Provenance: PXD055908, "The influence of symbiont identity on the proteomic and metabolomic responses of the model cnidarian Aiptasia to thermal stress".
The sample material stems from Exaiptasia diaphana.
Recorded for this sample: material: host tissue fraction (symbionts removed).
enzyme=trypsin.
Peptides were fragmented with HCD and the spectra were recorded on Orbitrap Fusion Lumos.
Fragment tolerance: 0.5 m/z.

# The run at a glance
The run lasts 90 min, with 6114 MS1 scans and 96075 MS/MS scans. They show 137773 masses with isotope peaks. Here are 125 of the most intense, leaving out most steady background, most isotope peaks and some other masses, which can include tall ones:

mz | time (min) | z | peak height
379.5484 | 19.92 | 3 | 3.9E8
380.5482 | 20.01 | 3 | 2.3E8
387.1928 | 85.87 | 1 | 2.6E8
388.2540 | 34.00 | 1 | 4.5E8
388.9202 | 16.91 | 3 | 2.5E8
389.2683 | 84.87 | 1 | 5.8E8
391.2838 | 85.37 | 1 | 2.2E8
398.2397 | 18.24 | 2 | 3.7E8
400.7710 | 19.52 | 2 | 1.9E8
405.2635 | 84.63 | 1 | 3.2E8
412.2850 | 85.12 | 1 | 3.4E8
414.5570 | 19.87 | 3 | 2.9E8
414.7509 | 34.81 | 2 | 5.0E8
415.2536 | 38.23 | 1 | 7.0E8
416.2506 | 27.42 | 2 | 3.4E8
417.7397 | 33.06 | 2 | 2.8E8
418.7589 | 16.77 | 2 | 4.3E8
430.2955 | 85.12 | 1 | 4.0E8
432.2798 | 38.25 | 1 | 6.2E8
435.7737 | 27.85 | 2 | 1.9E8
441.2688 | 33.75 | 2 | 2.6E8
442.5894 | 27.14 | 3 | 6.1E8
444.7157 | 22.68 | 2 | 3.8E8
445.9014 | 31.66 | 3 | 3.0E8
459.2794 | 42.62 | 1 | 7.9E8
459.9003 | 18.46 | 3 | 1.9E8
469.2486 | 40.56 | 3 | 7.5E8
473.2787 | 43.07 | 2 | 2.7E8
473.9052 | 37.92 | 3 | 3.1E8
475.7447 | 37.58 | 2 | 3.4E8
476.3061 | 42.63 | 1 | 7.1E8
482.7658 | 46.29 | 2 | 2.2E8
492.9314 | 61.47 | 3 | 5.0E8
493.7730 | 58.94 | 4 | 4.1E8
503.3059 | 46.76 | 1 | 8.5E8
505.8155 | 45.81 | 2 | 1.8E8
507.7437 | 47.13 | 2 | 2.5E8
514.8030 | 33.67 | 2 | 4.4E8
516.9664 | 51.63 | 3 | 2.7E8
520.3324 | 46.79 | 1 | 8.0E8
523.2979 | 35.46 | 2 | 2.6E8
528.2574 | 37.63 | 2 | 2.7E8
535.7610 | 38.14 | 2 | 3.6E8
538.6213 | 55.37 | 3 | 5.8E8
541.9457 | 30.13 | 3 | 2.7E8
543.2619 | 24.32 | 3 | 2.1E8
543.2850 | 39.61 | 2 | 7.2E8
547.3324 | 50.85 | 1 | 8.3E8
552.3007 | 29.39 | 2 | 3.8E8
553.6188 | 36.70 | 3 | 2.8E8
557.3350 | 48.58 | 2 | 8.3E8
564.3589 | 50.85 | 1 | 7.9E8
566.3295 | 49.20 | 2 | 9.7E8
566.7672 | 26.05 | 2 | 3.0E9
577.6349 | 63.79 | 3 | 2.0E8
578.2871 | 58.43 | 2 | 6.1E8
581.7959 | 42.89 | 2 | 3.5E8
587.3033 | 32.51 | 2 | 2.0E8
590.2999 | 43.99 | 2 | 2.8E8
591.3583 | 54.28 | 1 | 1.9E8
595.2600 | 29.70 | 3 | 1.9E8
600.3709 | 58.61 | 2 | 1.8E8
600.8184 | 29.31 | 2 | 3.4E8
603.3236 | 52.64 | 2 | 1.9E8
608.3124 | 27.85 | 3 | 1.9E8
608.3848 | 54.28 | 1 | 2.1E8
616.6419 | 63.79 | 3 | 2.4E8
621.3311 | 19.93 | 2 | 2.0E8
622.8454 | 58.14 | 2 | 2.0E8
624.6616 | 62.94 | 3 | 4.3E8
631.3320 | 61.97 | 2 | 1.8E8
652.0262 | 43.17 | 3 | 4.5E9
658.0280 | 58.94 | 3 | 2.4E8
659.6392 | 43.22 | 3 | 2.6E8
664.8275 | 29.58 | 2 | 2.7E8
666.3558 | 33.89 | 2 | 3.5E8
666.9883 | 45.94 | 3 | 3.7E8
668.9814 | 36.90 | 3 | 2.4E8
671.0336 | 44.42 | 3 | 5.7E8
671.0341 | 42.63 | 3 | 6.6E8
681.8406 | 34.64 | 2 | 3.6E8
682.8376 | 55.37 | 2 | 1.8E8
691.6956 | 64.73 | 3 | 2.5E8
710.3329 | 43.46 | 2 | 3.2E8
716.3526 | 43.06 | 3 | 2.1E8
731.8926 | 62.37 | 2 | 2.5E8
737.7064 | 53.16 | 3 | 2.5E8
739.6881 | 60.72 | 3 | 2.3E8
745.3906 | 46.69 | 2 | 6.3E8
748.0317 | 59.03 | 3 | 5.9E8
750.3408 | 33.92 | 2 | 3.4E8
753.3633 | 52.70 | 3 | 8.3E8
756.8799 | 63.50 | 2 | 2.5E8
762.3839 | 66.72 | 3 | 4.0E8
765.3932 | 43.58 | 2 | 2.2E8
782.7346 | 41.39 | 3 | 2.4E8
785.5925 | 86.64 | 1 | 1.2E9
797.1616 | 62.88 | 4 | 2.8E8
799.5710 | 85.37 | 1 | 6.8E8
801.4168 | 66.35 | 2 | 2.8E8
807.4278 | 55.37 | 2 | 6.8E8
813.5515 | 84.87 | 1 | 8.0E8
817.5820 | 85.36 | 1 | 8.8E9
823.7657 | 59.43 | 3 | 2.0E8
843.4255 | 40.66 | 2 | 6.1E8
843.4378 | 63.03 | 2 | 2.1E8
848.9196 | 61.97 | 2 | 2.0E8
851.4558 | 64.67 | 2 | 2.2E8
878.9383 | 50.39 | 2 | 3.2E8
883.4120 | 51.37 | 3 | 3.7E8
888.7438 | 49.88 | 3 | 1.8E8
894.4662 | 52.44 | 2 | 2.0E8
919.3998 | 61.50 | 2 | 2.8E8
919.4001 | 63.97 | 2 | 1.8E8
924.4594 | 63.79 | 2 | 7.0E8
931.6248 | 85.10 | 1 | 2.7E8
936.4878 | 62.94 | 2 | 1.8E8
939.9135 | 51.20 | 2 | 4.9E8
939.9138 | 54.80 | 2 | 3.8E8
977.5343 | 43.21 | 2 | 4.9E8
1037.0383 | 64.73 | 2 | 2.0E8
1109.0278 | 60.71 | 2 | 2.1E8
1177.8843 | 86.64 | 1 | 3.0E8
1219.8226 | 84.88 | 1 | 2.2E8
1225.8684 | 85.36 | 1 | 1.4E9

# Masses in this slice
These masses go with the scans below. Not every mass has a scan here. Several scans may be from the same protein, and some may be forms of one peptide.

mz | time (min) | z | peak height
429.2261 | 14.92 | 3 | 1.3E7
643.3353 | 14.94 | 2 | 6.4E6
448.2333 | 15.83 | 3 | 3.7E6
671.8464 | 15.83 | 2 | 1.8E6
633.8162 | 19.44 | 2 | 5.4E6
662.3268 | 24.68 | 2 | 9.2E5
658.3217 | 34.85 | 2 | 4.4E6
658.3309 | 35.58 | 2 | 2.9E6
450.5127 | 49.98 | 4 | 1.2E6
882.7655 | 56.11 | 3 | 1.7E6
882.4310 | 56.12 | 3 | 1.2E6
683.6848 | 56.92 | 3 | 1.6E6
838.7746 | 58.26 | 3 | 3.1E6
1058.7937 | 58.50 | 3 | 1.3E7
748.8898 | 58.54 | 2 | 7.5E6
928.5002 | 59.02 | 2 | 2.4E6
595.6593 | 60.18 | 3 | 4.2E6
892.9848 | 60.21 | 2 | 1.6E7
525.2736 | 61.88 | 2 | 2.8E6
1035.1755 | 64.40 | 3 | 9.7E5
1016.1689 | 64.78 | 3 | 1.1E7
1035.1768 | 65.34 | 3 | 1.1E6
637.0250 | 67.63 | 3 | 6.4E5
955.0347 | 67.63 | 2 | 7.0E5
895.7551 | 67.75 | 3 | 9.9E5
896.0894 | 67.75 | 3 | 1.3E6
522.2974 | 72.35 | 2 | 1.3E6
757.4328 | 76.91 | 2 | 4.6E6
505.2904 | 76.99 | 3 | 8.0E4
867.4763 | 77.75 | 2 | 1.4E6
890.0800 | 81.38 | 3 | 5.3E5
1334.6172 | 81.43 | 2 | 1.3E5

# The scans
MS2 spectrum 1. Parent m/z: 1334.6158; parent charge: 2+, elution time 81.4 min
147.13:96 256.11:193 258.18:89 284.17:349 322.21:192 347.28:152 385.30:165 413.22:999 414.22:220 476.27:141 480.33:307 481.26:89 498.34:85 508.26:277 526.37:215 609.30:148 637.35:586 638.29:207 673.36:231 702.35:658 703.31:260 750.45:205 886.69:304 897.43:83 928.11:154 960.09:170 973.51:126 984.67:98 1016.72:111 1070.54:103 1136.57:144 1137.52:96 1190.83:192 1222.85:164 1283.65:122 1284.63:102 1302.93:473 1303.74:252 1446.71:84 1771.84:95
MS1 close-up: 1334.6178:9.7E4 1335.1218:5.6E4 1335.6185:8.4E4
Fragment annotation:
147.13 → y1 +K
347.28 → y3 +AE
476.27 → y4 +E
702.35 → y6 +PE
973.51 → y8 +RD
1136.57 → y9 +Y
1283.65 → y10 +F
1446.71 → y11 +Y
1771.84 → y14 +PDL
886.69 → y14²⁺
960.09 → y15²⁺ +M(+15.99)
1016.72 → y16²⁺ +I
1222.85 → y19²⁺ +PWE
322.21 → b3 +(-17.03)-QLP
508.26 → b4 +W
637.35 → b5 +E
750.45 → b6 +I
897.43 → b7 +M(+15.99)
258.18 → y2-H2O
480.33 → a4
609.30 → a5
638.29 → b5 M+1
703.31 → y6 M+1
1137.52 → y9 M+1
1284.63 → y10 M+1
Candidate peptides:
1) (-17.03)-QLPWEIM(+15.99)PDLYFYRDPEEAEK | near certain
Protein: Small ribosomal subunit protein uS2 (A0A913XE13)

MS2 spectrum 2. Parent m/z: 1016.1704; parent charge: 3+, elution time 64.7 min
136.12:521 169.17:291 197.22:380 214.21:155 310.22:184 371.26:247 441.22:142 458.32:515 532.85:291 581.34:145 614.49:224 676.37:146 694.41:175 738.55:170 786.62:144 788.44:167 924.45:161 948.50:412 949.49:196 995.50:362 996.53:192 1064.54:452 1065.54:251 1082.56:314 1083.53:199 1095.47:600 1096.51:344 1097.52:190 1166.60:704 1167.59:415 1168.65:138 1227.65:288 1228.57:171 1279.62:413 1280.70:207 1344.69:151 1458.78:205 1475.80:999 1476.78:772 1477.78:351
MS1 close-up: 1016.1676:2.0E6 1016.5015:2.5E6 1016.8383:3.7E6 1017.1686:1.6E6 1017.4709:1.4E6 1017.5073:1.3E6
Fragment annotation:
371.26 → y3 +PVR
458.32 → y4 +S
788.44 → y7 +NTD
948.50 → y8 +C(+57.02)
1095.47 → y9 +F
1166.60 → y10 +A
1279.62 → y11 +I
1475.80 → y13 +PV
738.55 → y13²⁺
581.34 → b5
694.41 → b6 +I
924.45 → b8 +TE
995.50 → b9 +A
1082.56 → b10 +S
1344.69 → b12 +YV
786.62 → b14²⁺ +NI
441.22 → y4-NH3
676.37 → b6-H2O
1064.54 → b10-H2O
532.85 → b10-H2O²⁺
1227.65 → b11-H2O
614.49 → b11-H2O²⁺
136.12 → imm(Y)
949.49 → y8 M+1
996.53 → b9 M+1
1083.53 → b10 M+1
1096.51 → y9 M+1
1167.59 → y10 M+1
1280.70 → y11 M+1
1476.78 → y13 M+1
Candidate peptides:
1) IDHQSITEASYVNIPVIAFC(+57.02)NTDSPVR | near certain
Protein: Small ribosomal subunit protein uS2 (A0A913XE13)

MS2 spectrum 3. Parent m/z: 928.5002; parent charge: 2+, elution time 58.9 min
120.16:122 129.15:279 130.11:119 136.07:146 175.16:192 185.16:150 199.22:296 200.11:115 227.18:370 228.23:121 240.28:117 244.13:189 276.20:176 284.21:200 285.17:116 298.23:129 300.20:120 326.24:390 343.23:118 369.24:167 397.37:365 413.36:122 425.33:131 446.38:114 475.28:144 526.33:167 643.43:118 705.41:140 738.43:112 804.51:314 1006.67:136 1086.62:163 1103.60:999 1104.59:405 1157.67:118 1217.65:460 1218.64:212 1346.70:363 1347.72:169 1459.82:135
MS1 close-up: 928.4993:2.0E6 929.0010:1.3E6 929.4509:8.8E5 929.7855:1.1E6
Fragment annotation:
175.16 → y1 +R
446.38 → y4 +ISA
705.41 → y6 +C(+57.02)V
804.51 → y7 +V
1006.67 → y9 +SD
1103.60 → y10 +P
1217.65 → y11 +N
1346.70 → y12 +E
1459.82 → y13 +I
227.18 → b2 +II
326.24 → b3 +V
397.37 → b4 +A
1086.62 → y10-NH3
199.22 → a2
298.23 → a3
1104.59 → y10 M+1
1218.64 → y11 M+1
1347.72 → y12 M+1
Candidate peptides:
1) IIVAIENPSDVC(+57.02)VISAR | near certain
Protein: Small ribosomal subunit protein uS2 (A0A913XE13)

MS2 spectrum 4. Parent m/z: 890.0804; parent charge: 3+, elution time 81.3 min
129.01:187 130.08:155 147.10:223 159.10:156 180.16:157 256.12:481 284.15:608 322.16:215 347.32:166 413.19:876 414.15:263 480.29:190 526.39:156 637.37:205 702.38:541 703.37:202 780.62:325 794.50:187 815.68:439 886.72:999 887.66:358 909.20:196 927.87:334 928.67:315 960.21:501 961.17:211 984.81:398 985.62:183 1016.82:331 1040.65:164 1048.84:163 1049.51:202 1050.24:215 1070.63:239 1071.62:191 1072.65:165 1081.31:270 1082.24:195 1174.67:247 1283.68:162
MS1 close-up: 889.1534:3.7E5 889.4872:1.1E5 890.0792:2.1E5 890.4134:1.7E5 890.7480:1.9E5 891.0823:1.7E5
The same neutral mass as scan 1, in a different charge state and at about the same time. Shared peaks include that scan's b5, y1, y3, y6, y10, y14²⁺, y15²⁺ and y16²⁺.
Fragment annotation:
147.10 → y1 +K
347.32 → y3 +AE
702.38 → y6 +PEE
1283.68 → y10
780.62 → y12²⁺ +LY
886.72 → y14²⁺ +PD
960.21 → y15²⁺ +M(+15.99)
1016.82 → y16²⁺ +I
1081.31 → y17²⁺ +E
815.68 → y19³⁺ +PW
322.16 → b3 +(-17.03)-QLP
637.37 → b5 +WE
129.01 → y1-H2O
480.29 → a4
159.10 → imm(W)
703.37 → y6 M+1
Candidate peptides:
1) (-17.03)-QLPWEIM(+15.99)PDLYFYRDPEEAEK | near certain
Protein: Small ribosomal subunit protein uS2 (A0A913XE13)

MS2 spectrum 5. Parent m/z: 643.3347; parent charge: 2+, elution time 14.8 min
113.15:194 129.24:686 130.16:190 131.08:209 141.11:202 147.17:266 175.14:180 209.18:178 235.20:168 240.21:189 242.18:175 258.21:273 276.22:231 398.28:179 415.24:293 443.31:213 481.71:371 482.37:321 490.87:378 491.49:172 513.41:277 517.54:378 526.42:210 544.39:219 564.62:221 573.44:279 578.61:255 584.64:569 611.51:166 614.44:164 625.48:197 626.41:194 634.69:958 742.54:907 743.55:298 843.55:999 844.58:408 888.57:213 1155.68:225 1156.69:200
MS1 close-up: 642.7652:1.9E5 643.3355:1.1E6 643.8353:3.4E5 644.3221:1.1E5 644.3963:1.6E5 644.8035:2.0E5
Fragment annotation:
175.14 → y1 +R
513.41 → y5
614.44 → y6 +T
742.54 → y8 +GA
843.55 → y9 +T
490.87 → y10²⁺ +H
235.20 → b2 +YA
443.31 → b4 +AH
544.39 → b5 +T
398.28 → y4-H2O
517.54 → y11-H2O²⁺
415.24 → a4
526.42 → b5-H2O or y11²⁺
634.69 → precursor-H2O²⁺
743.55 → y8 M+1
844.58 → y9 M+1
Candidate peptides:
1) YAAHTGATPIAGR | near certain
Protein: Small ribosomal subunit protein uS2 (A0A913XE13)

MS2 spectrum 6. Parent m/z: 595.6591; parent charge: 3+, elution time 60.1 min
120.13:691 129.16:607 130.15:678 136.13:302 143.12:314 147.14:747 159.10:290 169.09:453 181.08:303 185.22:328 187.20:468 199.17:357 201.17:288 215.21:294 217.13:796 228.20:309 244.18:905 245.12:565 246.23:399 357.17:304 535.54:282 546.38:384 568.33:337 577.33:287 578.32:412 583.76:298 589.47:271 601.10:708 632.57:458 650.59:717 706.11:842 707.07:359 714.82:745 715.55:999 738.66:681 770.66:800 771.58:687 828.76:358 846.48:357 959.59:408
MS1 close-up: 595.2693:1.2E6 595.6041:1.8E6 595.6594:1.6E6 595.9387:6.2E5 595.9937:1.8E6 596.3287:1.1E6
Fragment annotation:
147.14 → y1 +K
246.23 → y2 +V
589.47 → y5 +EDV
846.48 → y7 +KE
959.59 → y8 +L
601.10 → y10²⁺ +LQ
650.59 → y11²⁺ +V
714.82 → y12²⁺ +E
828.76 → y15²⁺ +GGL
130.15 → b1 +(+42.01)-S
187.20 → b2 +G
244.18 → b3 +G
357.17 → b4 +L
770.66 → b14²⁺
129.16 → y1-H2O
228.20 → y2-H2O
535.54 → y9-H2O²⁺
169.09 → b2-H2O
159.10 → a2
Candidate peptides:
1) (+42.01)-SGGLEVLQLKEEDVVK | near certain
Protein: Small ribosomal subunit protein uS2 (A0A913XE13)

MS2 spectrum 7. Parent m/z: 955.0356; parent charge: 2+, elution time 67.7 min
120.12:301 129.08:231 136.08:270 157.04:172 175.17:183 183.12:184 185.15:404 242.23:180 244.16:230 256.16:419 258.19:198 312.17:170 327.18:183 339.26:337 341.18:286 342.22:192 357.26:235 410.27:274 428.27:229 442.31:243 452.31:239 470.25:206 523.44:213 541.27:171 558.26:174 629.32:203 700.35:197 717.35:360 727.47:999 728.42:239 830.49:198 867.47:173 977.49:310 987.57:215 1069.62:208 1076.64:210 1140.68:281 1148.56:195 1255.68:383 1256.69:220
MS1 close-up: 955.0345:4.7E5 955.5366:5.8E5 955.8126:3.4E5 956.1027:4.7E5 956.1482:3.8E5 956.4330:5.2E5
Fragment annotation:
727.47 → y6
1069.62 → y9 +LND
1140.68 → y10 +A
1255.68 → y11 +D
185.15 → b2 +AL
256.16 → b3 +A
470.25 → b5 +LT
541.27 → b6 +A
129.08 → y1-H2O
258.19 → y2-H2O
452.31 → b5-H2O
523.44 → b6-H2O
157.04 → a2
341.18 → a4
442.31 → a5
728.42 → y6 M+1
1256.69 → y11 M+1
Candidate peptides:
1) ALALTAIDALNDPQLLEK | very likely
Protein: Peptidase M20 domain-containing protein 2 (A0A913XKH7)

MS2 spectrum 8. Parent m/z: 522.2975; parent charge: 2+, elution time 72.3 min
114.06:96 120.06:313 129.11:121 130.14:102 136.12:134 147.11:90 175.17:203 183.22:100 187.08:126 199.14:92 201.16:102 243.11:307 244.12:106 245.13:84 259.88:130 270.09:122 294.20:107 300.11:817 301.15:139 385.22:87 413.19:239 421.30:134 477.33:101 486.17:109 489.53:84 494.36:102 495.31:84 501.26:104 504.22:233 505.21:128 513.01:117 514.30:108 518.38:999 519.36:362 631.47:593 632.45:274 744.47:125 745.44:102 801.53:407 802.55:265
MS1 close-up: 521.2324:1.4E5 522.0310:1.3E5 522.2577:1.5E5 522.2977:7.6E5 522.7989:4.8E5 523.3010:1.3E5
Fragment annotation:
175.17 → y1 +R
421.30 → y3 +FV
518.38 → y4 +P
259.88 → y4²⁺
631.47 → y5 +L
744.47 → y6 +L
801.53 → y7 +G
114.06 → b1 +(+42.01)-A
243.11 → b2 +E
300.11 → b3 +G
413.19 → b4 +L
501.26 → y4-NH3
385.22 → a4
120.06 → imm(F)
519.36 → y4 M+1
632.45 → y5 M+1
802.55 → y7 M+1
Candidate peptides:
1) (+42.01)-AEGLLPFVR | near certain
Protein: Gelsolin-like domain-containing protein (A0A913WY80)

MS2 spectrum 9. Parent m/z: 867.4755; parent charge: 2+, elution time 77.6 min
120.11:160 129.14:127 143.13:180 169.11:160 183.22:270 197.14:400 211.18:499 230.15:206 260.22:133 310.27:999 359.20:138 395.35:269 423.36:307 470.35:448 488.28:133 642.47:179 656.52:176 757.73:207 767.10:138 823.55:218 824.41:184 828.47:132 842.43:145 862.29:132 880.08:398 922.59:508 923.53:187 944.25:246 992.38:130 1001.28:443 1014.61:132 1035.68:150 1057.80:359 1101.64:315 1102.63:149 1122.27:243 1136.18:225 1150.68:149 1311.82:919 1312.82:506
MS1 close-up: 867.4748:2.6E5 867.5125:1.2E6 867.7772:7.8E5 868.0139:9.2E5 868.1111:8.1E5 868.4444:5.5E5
Fragment annotation:
310.27 → y2 +YK
423.36 → y3 +L
1101.64 → b9
1311.82 → b11 +PI
656.52 → b11²⁺
129.14 → y1-H2O
1102.63 → b9 M+1
1312.82 → b11 M+1
Candidate peptides:
1) KDYKEDPKPPILYK | toss-up
Protein: Gelsolin-like domain-containing protein (A0A913WY80), if the peptide is right

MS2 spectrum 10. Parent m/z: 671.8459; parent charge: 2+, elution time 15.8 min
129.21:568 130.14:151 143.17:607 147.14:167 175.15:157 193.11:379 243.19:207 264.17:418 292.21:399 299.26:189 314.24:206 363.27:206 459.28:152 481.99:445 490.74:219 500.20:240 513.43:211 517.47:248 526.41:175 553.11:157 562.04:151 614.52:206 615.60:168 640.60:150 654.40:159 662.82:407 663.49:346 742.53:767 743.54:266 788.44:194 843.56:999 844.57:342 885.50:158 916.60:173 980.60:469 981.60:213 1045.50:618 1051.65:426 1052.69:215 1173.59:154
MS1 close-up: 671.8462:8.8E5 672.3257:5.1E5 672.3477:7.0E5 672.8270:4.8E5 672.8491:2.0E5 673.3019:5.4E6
Relative to scan 5, the neutral mass is about 57.02 Da heavier. Recurring here: that scan's y1, y5, y6, y8, y9 and y10²⁺. Shifted by that mass: that scan's b2 to 292.21, b4 to 500.20.
Fragment annotation:
175.15 → y1 +R
513.43 → y5
614.52 → y6 +T
742.53 → y8 +GA
843.56 → y9 +T
980.60 → y10 +H
490.74 → y10²⁺
1051.65 → y11 +A
526.41 → y11²⁺
562.04 → y12²⁺ +A
292.21 → b2 +(+57.02)-YA
363.27 → b3 +A
500.20 → b4 +H
481.99 → y10-H2O²⁺
517.47 → y11-H2O²⁺
553.11 → y12-H2O²⁺
193.11 → a1
264.17 → a2
662.82 → precursor-H2O²⁺
743.54 → y8 M+1
844.57 → y9 M+1
981.60 → y10 M+1
1052.69 → y11 M+1
Candidate peptides:
1) (+57.02)-YAAHTGATPIAGR | very likely
Protein: Small ribosomal subunit protein uS2 (A0A913XE13)

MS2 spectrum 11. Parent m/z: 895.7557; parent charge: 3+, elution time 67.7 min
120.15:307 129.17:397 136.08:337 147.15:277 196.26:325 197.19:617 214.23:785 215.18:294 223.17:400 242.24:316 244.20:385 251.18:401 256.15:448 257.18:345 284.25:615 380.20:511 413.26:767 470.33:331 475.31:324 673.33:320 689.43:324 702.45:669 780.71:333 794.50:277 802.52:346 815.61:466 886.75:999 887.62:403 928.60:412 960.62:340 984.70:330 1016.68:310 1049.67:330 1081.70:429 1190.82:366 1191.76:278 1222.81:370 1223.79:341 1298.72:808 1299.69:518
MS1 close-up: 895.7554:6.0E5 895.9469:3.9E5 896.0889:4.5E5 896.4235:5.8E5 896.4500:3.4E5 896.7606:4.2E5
Relative to scan 4, the neutral mass is about 17.03 Da heavier. The peaks in common include scan 4's y1, y6, y12²⁺, y14²⁺, y16²⁺ and y19³⁺.
Fragment annotation:
147.15 → y1 +K
702.45 → y6
780.71 → y12²⁺
886.75 → y14²⁺ +PD
1016.68 → y16²⁺ +IM(+15.99)
1222.81 → y19²⁺ +PWE
815.61 → y19³⁺
242.24 → b2 +QL
129.17 → y1-H2O
214.23 → a2
120.15 → imm(F)
136.08 → imm(Y)
Candidate peptides:
1) QLPWEIM(+15.99)PDLYFYRDPEEAEK | very likely
Protein: Small ribosomal subunit protein uS2 (A0A913XE13)

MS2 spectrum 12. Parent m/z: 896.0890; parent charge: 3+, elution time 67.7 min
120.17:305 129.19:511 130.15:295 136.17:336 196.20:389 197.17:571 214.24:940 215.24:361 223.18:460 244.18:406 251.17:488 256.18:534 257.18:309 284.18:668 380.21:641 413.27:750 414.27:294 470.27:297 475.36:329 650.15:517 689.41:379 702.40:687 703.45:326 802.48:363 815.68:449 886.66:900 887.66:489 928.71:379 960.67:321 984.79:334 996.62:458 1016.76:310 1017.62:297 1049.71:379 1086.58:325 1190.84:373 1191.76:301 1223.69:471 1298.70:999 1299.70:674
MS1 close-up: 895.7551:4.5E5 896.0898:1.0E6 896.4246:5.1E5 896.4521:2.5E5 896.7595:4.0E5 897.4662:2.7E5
Fragment annotation: none
Candidate peptides: none found

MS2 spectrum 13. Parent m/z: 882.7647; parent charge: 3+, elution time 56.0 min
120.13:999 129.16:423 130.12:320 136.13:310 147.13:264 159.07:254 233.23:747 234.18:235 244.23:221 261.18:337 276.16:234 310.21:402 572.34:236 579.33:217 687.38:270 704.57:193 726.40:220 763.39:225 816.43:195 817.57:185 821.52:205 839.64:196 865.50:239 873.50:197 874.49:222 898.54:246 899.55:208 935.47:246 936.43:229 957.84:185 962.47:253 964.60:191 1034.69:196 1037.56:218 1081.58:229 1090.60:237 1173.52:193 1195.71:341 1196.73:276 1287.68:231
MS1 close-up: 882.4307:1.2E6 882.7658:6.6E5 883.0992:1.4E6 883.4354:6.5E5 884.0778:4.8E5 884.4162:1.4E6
Fragment annotation:
147.13 → y1 +K
310.21 → y2 +Y
572.34 → y4 +YV
687.38 → y5 +D
962.47 → y7 +M(+15.99)Q
1090.60 → y8 +Q
261.18 → b2 +FL
726.40 → b7
1081.58 → b11
1195.71 → b12 +N
1037.56 → b19²⁺
129.16 → y1-H2O
821.52 → b8-H2O
233.23 → a2
839.64 → b8 or y13²⁺
120.13 → imm(F)
136.13 → imm(Y)
1196.73 → b12 M+1
Candidate peptides:
1) FLTAGVHLGANNVNFQM(+15.99)QDYVYK with an M+1 precursor | near certain
Protein: Small ribosomal subunit protein uS2 (A0A913XE13)

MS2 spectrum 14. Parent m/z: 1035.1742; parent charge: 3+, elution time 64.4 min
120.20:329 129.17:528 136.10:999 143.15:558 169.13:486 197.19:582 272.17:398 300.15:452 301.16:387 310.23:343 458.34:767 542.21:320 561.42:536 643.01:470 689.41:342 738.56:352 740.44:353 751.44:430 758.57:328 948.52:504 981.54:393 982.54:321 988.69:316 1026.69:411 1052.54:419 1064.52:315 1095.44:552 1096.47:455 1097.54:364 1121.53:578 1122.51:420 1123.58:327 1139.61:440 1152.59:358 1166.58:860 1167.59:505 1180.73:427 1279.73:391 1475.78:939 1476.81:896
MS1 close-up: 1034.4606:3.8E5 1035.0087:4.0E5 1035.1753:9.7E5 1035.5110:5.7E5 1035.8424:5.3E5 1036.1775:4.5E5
Fragment annotation:
458.34 → y4
948.52 → y8
1095.44 → y9 +F
1166.58 → y10 +A
1279.73 → y11 +I
1475.78 → y13 +PV
738.56 → y13²⁺
1026.69 → y18²⁺
751.44 → b6
981.54 → b8 +TE
1052.54 → b9 +A
1139.61 → b10 +S
758.57 → b13²⁺ +YVN
1121.53 → b10-H2O
120.20 → imm(F)
136.10 → imm(Y)
1096.47 → y9 M+1
1122.51 → b10-H2O M+1
1167.59 → y10 M+1
1476.81 → y13 M+1
Candidate peptides:
1) IDH(+57.02)QSITEASYVNIPVIAFC(+57.02)NTDSPVR | long shot
2) (+57.02)-IDHQSITEASYVNIPVIAFC(+57.02)NTDSPVR | long shot
Protein: Small ribosomal subunit protein uS2 (A0A913XE13), if the peptide is right

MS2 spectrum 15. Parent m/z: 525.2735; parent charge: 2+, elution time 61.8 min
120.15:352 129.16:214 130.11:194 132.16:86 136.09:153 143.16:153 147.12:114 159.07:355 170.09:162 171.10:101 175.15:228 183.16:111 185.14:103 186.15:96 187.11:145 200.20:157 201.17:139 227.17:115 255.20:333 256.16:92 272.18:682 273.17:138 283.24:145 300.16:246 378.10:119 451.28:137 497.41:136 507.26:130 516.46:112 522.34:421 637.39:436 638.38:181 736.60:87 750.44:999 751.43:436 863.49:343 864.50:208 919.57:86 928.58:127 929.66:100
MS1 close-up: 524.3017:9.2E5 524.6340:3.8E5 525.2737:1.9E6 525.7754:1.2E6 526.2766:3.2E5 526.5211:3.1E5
Fragment annotation:
175.15 → y1 +R
451.28 → y3 +FE
522.34 → y4 +A
637.39 → y5 +D
750.44 → y6 +I
863.49 → y7 +L
300.16 → b2 +WL
272.18 → a2
516.46 → precursor-H2O²⁺
120.15 → imm(F)
638.38 → y5 M+1
751.43 → y6 M+1
864.50 → y7 M+1
Candidate peptides:
1) WLIDAFER | near certain
Protein: Phosphoinositide phospholipase C (A0A913YHB3)

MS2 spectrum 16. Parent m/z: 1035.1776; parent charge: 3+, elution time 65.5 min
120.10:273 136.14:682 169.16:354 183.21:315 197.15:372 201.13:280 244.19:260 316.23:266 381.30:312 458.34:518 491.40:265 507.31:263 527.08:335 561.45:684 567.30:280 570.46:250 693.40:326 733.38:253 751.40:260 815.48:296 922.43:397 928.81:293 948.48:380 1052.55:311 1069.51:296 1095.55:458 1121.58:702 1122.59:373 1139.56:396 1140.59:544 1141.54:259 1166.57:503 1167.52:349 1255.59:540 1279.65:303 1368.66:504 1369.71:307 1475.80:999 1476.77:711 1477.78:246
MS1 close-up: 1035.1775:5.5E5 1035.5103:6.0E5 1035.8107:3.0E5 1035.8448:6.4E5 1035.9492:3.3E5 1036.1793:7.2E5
Fragment annotation: none
Candidate peptides: unidentified

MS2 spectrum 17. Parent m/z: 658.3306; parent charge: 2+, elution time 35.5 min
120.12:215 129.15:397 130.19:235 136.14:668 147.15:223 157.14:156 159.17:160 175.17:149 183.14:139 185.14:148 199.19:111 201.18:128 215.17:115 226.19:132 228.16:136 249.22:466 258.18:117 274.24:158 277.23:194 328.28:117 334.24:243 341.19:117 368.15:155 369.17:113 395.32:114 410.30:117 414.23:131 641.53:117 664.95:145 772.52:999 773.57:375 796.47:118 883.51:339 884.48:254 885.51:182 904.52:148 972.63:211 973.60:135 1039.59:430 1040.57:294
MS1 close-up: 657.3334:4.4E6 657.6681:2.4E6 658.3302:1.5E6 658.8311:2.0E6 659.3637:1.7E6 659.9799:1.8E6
Fragment annotation:
147.15 → y1 +K
395.32 → y3 +TF
796.47 → y7
883.51 → y8 +S
1039.59 → y10 +GV
277.23 → b2 +IY
334.24 → b3 +G
129.15 → y1-H2O
904.52 → b9-NH3
249.22 → a2
120.12 → imm(F)
136.14 → imm(Y)
1040.57 → y10 M+1
Candidate peptides:
1) IYGVSSDQATFK | near certain
Protein: Phosphoinositide phospholipase C (A0A913YHB3)

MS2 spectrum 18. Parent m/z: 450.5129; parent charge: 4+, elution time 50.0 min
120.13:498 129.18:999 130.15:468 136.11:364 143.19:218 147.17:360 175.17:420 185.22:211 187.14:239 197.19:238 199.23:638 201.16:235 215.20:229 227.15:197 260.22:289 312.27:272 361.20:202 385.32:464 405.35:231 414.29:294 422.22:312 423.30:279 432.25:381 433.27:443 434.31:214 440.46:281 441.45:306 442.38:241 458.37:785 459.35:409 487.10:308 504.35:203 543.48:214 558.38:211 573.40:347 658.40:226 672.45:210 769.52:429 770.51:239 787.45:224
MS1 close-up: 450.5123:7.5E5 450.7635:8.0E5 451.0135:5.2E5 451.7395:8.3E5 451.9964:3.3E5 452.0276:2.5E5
Fragment annotation:
147.17 → y1 +K
260.22 → y2 +L
361.20 → y3 +T
458.37 → y4 +P
573.40 → y5 +D
672.45 → y6 +V
769.52 → y7 +P
227.15 → b2 +IL
129.18 → y1-H2O
199.23 → a2
120.13 → imm(F)
Candidate peptides:
1) ILGDKLFKDPVDPTLK | near certain
Protein: Phosphoinositide phospholipase C (A0A913YHB3)

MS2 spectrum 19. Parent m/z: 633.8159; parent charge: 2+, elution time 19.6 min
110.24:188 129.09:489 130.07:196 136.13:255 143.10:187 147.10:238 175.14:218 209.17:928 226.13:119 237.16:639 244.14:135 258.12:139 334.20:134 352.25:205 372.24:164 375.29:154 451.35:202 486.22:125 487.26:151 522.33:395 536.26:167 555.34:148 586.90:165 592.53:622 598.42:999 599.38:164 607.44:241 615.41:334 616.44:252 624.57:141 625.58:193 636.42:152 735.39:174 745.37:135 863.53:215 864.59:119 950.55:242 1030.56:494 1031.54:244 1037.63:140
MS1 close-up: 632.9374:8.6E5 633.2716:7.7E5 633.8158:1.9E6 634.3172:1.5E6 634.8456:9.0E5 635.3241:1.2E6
Fragment annotation:
147.10 → y1 +K
375.29 → y3 +NN
745.37 → y6 +IPC(+57.02)
1030.56 → y9 +DVA
237.16 → b2 +HV
352.25 → b3 +D
451.35 → b4 +V
522.33 → b5 +A
129.09 → y1-H2O
244.14 → y2-NH3
334.20 → b3-H2O
209.17 → a2
607.44 → a6
1031.54 → y9 M+1
Candidate peptides:
1) HVDVAIPC(+57.02)NNK | near certain
Protein: Small ribosomal subunit protein uS2 (A0A913XE13)

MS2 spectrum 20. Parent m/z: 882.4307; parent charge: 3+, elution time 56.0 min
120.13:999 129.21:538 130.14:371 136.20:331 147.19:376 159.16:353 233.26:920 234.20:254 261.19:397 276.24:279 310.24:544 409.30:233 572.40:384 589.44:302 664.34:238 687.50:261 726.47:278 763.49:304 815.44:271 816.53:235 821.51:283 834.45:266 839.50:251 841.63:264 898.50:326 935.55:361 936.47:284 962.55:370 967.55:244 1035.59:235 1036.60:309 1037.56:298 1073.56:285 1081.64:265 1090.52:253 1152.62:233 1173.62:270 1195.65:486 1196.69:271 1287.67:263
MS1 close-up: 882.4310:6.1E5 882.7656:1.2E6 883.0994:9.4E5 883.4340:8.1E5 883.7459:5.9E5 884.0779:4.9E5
Fragment annotation:
147.19 → y1 +K
310.24 → y2 +Y
409.30 → y3 +V
572.40 → y4 +Y
687.50 → y5 +D
815.44 → y6 +Q
962.55 → y7 +M(+15.99)
1090.52 → y8 +Q
261.19 → b2 +FL
589.44 → b6
726.47 → b7 +H
839.50 → b8 +L
967.55 → b10 +GA
1081.64 → b11 +N
1195.65 → b12 +N
129.21 → y1-H2O
1073.56 → y8-NH3
821.51 → b8-H2O
233.26 → a2
120.13 → imm(F)
136.20 → imm(Y)
1196.69 → b12 M+1
Candidate peptides:
1) FLTAGVHLGANNVNFQM(+15.99)QDYVYK | near certain
Protein: Small ribosomal subunit protein uS2 (A0A913XE13)

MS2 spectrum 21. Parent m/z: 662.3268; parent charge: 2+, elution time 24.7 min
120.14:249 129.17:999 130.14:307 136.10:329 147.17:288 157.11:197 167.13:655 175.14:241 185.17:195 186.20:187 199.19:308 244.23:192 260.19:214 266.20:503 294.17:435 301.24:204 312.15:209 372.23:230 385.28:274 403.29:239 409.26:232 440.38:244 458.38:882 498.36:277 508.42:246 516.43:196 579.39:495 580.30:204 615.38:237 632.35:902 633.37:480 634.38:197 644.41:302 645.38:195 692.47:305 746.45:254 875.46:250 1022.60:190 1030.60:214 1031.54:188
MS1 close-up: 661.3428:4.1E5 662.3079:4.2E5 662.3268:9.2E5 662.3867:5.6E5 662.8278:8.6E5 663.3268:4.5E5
Fragment annotation:
147.17 → y1 +K
632.35 → y5
458.38 → y8²⁺ +VAI
1030.60 → y9 +D
294.17 → b2 +H(+57.02)V
409.26 → b3 +D
508.42 → b4 +V
579.39 → b5 +A
692.47 → b6 +I
129.17 → y1-H2O
244.23 → y2-NH3
615.38 → y5-NH3
167.13 → a1
266.20 → a2
580.30 → b5 M+1
633.37 → y5 M+1
Candidate peptides:
1) H(+57.02)VDVAIPC(+57.02)NNK | toss-up
2) (+57.02)-HVDVAIPC(+57.02)NNK | long shot
Protein: Small ribosomal subunit protein uS2 (A0A913XE13), if the peptide is right

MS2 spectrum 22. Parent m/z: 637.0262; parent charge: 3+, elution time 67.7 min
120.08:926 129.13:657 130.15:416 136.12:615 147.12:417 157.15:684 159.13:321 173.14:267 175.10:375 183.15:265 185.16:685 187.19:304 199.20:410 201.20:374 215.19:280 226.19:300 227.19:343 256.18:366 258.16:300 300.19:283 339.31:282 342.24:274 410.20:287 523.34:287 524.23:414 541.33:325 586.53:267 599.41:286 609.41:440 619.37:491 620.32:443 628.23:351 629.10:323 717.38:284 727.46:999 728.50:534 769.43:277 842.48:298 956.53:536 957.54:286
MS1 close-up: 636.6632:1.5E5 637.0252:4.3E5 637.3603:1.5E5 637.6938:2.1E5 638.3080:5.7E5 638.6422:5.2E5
Same neutral mass as scan 7, at another charge and at about the same time. Shared peaks include that scan's b2, b3, b6 and y6.
Fragment annotation:
147.12 → y1 +K
727.46 → y6
842.48 → y7 +D
956.53 → y8 +N
628.23 → y11²⁺ +DAL
185.16 → b2 +AL
256.18 → b3 +A
541.33 → b6 +LTA
769.43 → b8 +ID
129.13 → y1-H2O
523.34 → b6-H2O
157.15 → a2
728.50 → y6 M+1
957.54 → y8 M+1
Candidate peptides:
1) ALALTAIDALNDPQLLEK | near certain
Protein: Peptidase M20 domain-containing protein 2 (A0A913XKH7)

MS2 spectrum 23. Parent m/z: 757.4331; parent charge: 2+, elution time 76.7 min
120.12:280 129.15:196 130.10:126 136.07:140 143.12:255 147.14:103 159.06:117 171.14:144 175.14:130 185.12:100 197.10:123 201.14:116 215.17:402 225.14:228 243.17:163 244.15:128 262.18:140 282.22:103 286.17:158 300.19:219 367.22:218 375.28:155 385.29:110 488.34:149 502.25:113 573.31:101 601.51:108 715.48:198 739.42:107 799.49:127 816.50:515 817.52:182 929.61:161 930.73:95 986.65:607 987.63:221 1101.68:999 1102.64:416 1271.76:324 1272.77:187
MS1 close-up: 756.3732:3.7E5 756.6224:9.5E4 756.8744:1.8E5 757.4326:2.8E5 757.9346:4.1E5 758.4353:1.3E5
Fragment annotation:
175.14 → y1 +R
262.18 → y2 +S
375.28 → y3 +L
488.34 → y4 +L
601.51 → y5 +L
715.48 → y6 +N
816.50 → y7 +T
929.61 → y8 +L
986.65 → y9 +G
1101.68 → y10 +D
1271.76 → y12 +GI
243.17 → b2 +EL
300.19 → b3 +G
799.49 → b8
225.14 → b2-H2O
282.22 → b3-H2O
215.17 → a2
385.29 → a4
817.52 → y7 M+1
930.73 → y8 M+1
987.63 → y9 M+1
1102.64 → y10 M+1
1272.77 → y12 M+1
Candidate peptides:
1) ELGIDGLTNLLLSR | near certain
Protein: Phosphoinositide phospholipase C (A0A913YHB3)

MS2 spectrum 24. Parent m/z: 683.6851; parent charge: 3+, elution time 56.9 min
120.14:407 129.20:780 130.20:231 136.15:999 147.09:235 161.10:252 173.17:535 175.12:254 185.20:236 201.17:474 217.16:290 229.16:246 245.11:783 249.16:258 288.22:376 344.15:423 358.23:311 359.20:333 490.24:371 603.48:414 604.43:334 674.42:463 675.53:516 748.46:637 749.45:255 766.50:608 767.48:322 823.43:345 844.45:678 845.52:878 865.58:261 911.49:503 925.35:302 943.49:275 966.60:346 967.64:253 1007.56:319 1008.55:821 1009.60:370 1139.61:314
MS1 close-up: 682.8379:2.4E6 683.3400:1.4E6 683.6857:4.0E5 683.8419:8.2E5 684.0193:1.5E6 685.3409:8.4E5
Fragment annotation:
147.09 → y1 +K
490.24 → y4 +IET
603.48 → y5 +L
766.50 → y6 +Y
865.58 → y7 +V
966.60 → y8 +T
823.43 → b7
129.20 → y1-H2O
161.10 → a2
136.15 → imm(Y)
767.48 → y6 M+1
967.64 → y8 M+1
Candidate peptides:
1) TSDYIKDPYTVYLIETK | very likely
Protein: PX domain-containing protein (A0A913WW82)

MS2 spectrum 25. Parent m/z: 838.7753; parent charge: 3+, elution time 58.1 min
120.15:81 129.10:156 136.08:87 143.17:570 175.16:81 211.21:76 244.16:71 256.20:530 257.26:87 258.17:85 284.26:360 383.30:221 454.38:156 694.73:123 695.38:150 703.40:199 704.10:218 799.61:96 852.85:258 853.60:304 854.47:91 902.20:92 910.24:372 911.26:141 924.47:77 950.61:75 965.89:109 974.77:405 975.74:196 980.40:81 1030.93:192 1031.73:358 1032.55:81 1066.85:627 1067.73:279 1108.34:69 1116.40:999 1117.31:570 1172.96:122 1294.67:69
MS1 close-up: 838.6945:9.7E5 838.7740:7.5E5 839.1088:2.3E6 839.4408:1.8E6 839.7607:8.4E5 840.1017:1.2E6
Fragment annotation:
175.16 → y1 +R
703.40 → y12²⁺
852.85 → y15²⁺ +PSD
910.24 → y16²⁺ +N
974.77 → y17²⁺ +E
1030.93 → y18²⁺ +I
1066.85 → y19²⁺ +A
1116.40 → y20²⁺ +V
1172.96 → y21²⁺ +I
284.26 → b2 +(+57.02)-II
383.30 → b3 +V
454.38 → b4 +A
143.17 → a1
256.20 → a2
136.08 → imm(Y)
Candidate peptides:
1) (+57.02)-IIVAIENPSDVC(+57.02)VISARPYGQR | long shot
Protein: Small ribosomal subunit protein uS2 (A0A913XE13), if the peptide is right

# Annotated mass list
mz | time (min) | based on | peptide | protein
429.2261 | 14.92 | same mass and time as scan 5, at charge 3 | YAAHTGATPIAGR | Small ribosomal subunit protein uS2 (A0A913XE13)
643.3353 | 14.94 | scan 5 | YAAHTGATPIAGR | Small ribosomal subunit protein uS2 (A0A913XE13)
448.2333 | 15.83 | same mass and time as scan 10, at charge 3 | (+57.02)-YAAHTGATPIAGR | Small ribosomal subunit protein uS2 (A0A913XE13)
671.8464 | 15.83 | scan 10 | (+57.02)-YAAHTGATPIAGR | Small ribosomal subunit protein uS2 (A0A913XE13)
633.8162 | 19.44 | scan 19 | HVDVAIPC(+57.02)NNK | Small ribosomal subunit protein uS2 (A0A913XE13)
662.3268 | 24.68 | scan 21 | H(+57.02)VDVAIPC(+57.02)NNK (only a guess) | Small ribosomal subunit protein uS2 (A0A913XE13), if the peptide is right
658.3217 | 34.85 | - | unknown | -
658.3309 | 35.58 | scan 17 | IYGVSSDQATFK | Phosphoinositide phospholipase C (A0A913YHB3)
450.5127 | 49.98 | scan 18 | ILGDKLFKDPVDPTLK | Phosphoinositide phospholipase C (A0A913YHB3)
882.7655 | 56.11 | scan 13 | FLTAGVHLGANNVNFQM(+15.99)QDYVYK with an M+1 precursor | Small ribosomal subunit protein uS2 (A0A913XE13)
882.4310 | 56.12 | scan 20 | FLTAGVHLGANNVNFQM(+15.99)QDYVYK | Small ribosomal subunit protein uS2 (A0A913XE13)
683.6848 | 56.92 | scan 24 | TSDYIKDPYTVYLIETK | PX domain-containing protein (A0A913WW82)
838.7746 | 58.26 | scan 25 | (+57.02)-IIVAIENPSDVC(+57.02)VISARPYGQR (only a guess) | Small ribosomal subunit protein uS2 (A0A913XE13), if the peptide is right
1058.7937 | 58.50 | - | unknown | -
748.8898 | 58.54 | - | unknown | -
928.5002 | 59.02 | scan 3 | IIVAIENPSDVC(+57.02)VISAR | Small ribosomal subunit protein uS2 (A0A913XE13)
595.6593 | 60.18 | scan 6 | (+42.01)-SGGLEVLQLKEEDVVK | Small ribosomal subunit protein uS2 (A0A913XE13)
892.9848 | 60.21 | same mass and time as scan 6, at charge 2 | (+42.01)-SGGLEVLQLKEEDVVK | Small ribosomal subunit protein uS2 (A0A913XE13)
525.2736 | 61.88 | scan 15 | WLIDAFER | Phosphoinositide phospholipase C (A0A913YHB3)
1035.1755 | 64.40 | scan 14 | IDH(+57.02)QSITEASYVNIPVIAFC(+57.02)NTDSPVR (only a guess) | Small ribosomal subunit protein uS2 (A0A913XE13), if the peptide is right
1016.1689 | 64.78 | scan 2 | IDHQSITEASYVNIPVIAFC(+57.02)NTDSPVR | Small ribosomal subunit protein uS2 (A0A913XE13)
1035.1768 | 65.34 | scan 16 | unknown | -
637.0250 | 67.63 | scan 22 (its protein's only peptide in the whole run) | ALALTAIDALNDPQLLEK | Peptidase M20 domain-containing protein 2 (A0A913XKH7) (rests on one peptide)
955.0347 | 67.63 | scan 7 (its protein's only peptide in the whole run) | ALALTAIDALNDPQLLEK | Peptidase M20 domain-containing protein 2 (A0A913XKH7) (rests on one peptide)
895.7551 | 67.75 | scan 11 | QLPWEIM(+15.99)PDLYFYRDPEEAEK | Small ribosomal subunit protein uS2 (A0A913XE13)
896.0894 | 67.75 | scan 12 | unknown | -
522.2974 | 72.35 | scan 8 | (+42.01)-AEGLLPFVR | Gelsolin-like domain-containing protein (A0A913WY80)
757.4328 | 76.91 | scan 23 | ELGIDGLTNLLLSR | Phosphoinositide phospholipase C (A0A913YHB3)
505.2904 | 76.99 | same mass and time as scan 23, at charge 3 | ELGIDGLTNLLLSR | Phosphoinositide phospholipase C (A0A913YHB3)
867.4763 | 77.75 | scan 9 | KDYKEDPKPPILYK (only a guess) | Gelsolin-like domain-containing protein (A0A913WY80), if the peptide is right
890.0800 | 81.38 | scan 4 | (-17.03)-QLPWEIM(+15.99)PDLYFYRDPEEAEK | Small ribosomal subunit protein uS2 (A0A913XE13)
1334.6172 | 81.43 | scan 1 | (-17.03)-QLPWEIM(+15.99)PDLYFYRDPEEAEK | Small ribosomal subunit protein uS2 (A0A913XE13)

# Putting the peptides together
- Scans 1, 2, 3, 4, 5, 6, 10, 11, 13, 19 and 20: 7 peptides of Small ribosomal subunit protein uS2 (A0A913XE13). These scans cover residues 2-40, 64-80, 90-102, 129-166 and 192-212 of its 324 residues. Scans 14, 21 and 25 may belong here too.
- Scans 15, 17, 18 and 23: 4 peptides of Phosphoinositide phospholipase C (A0A913YHB3). These scans cover residues 143-150, 268-281, 407-422 and 704-715 of its 825 residues.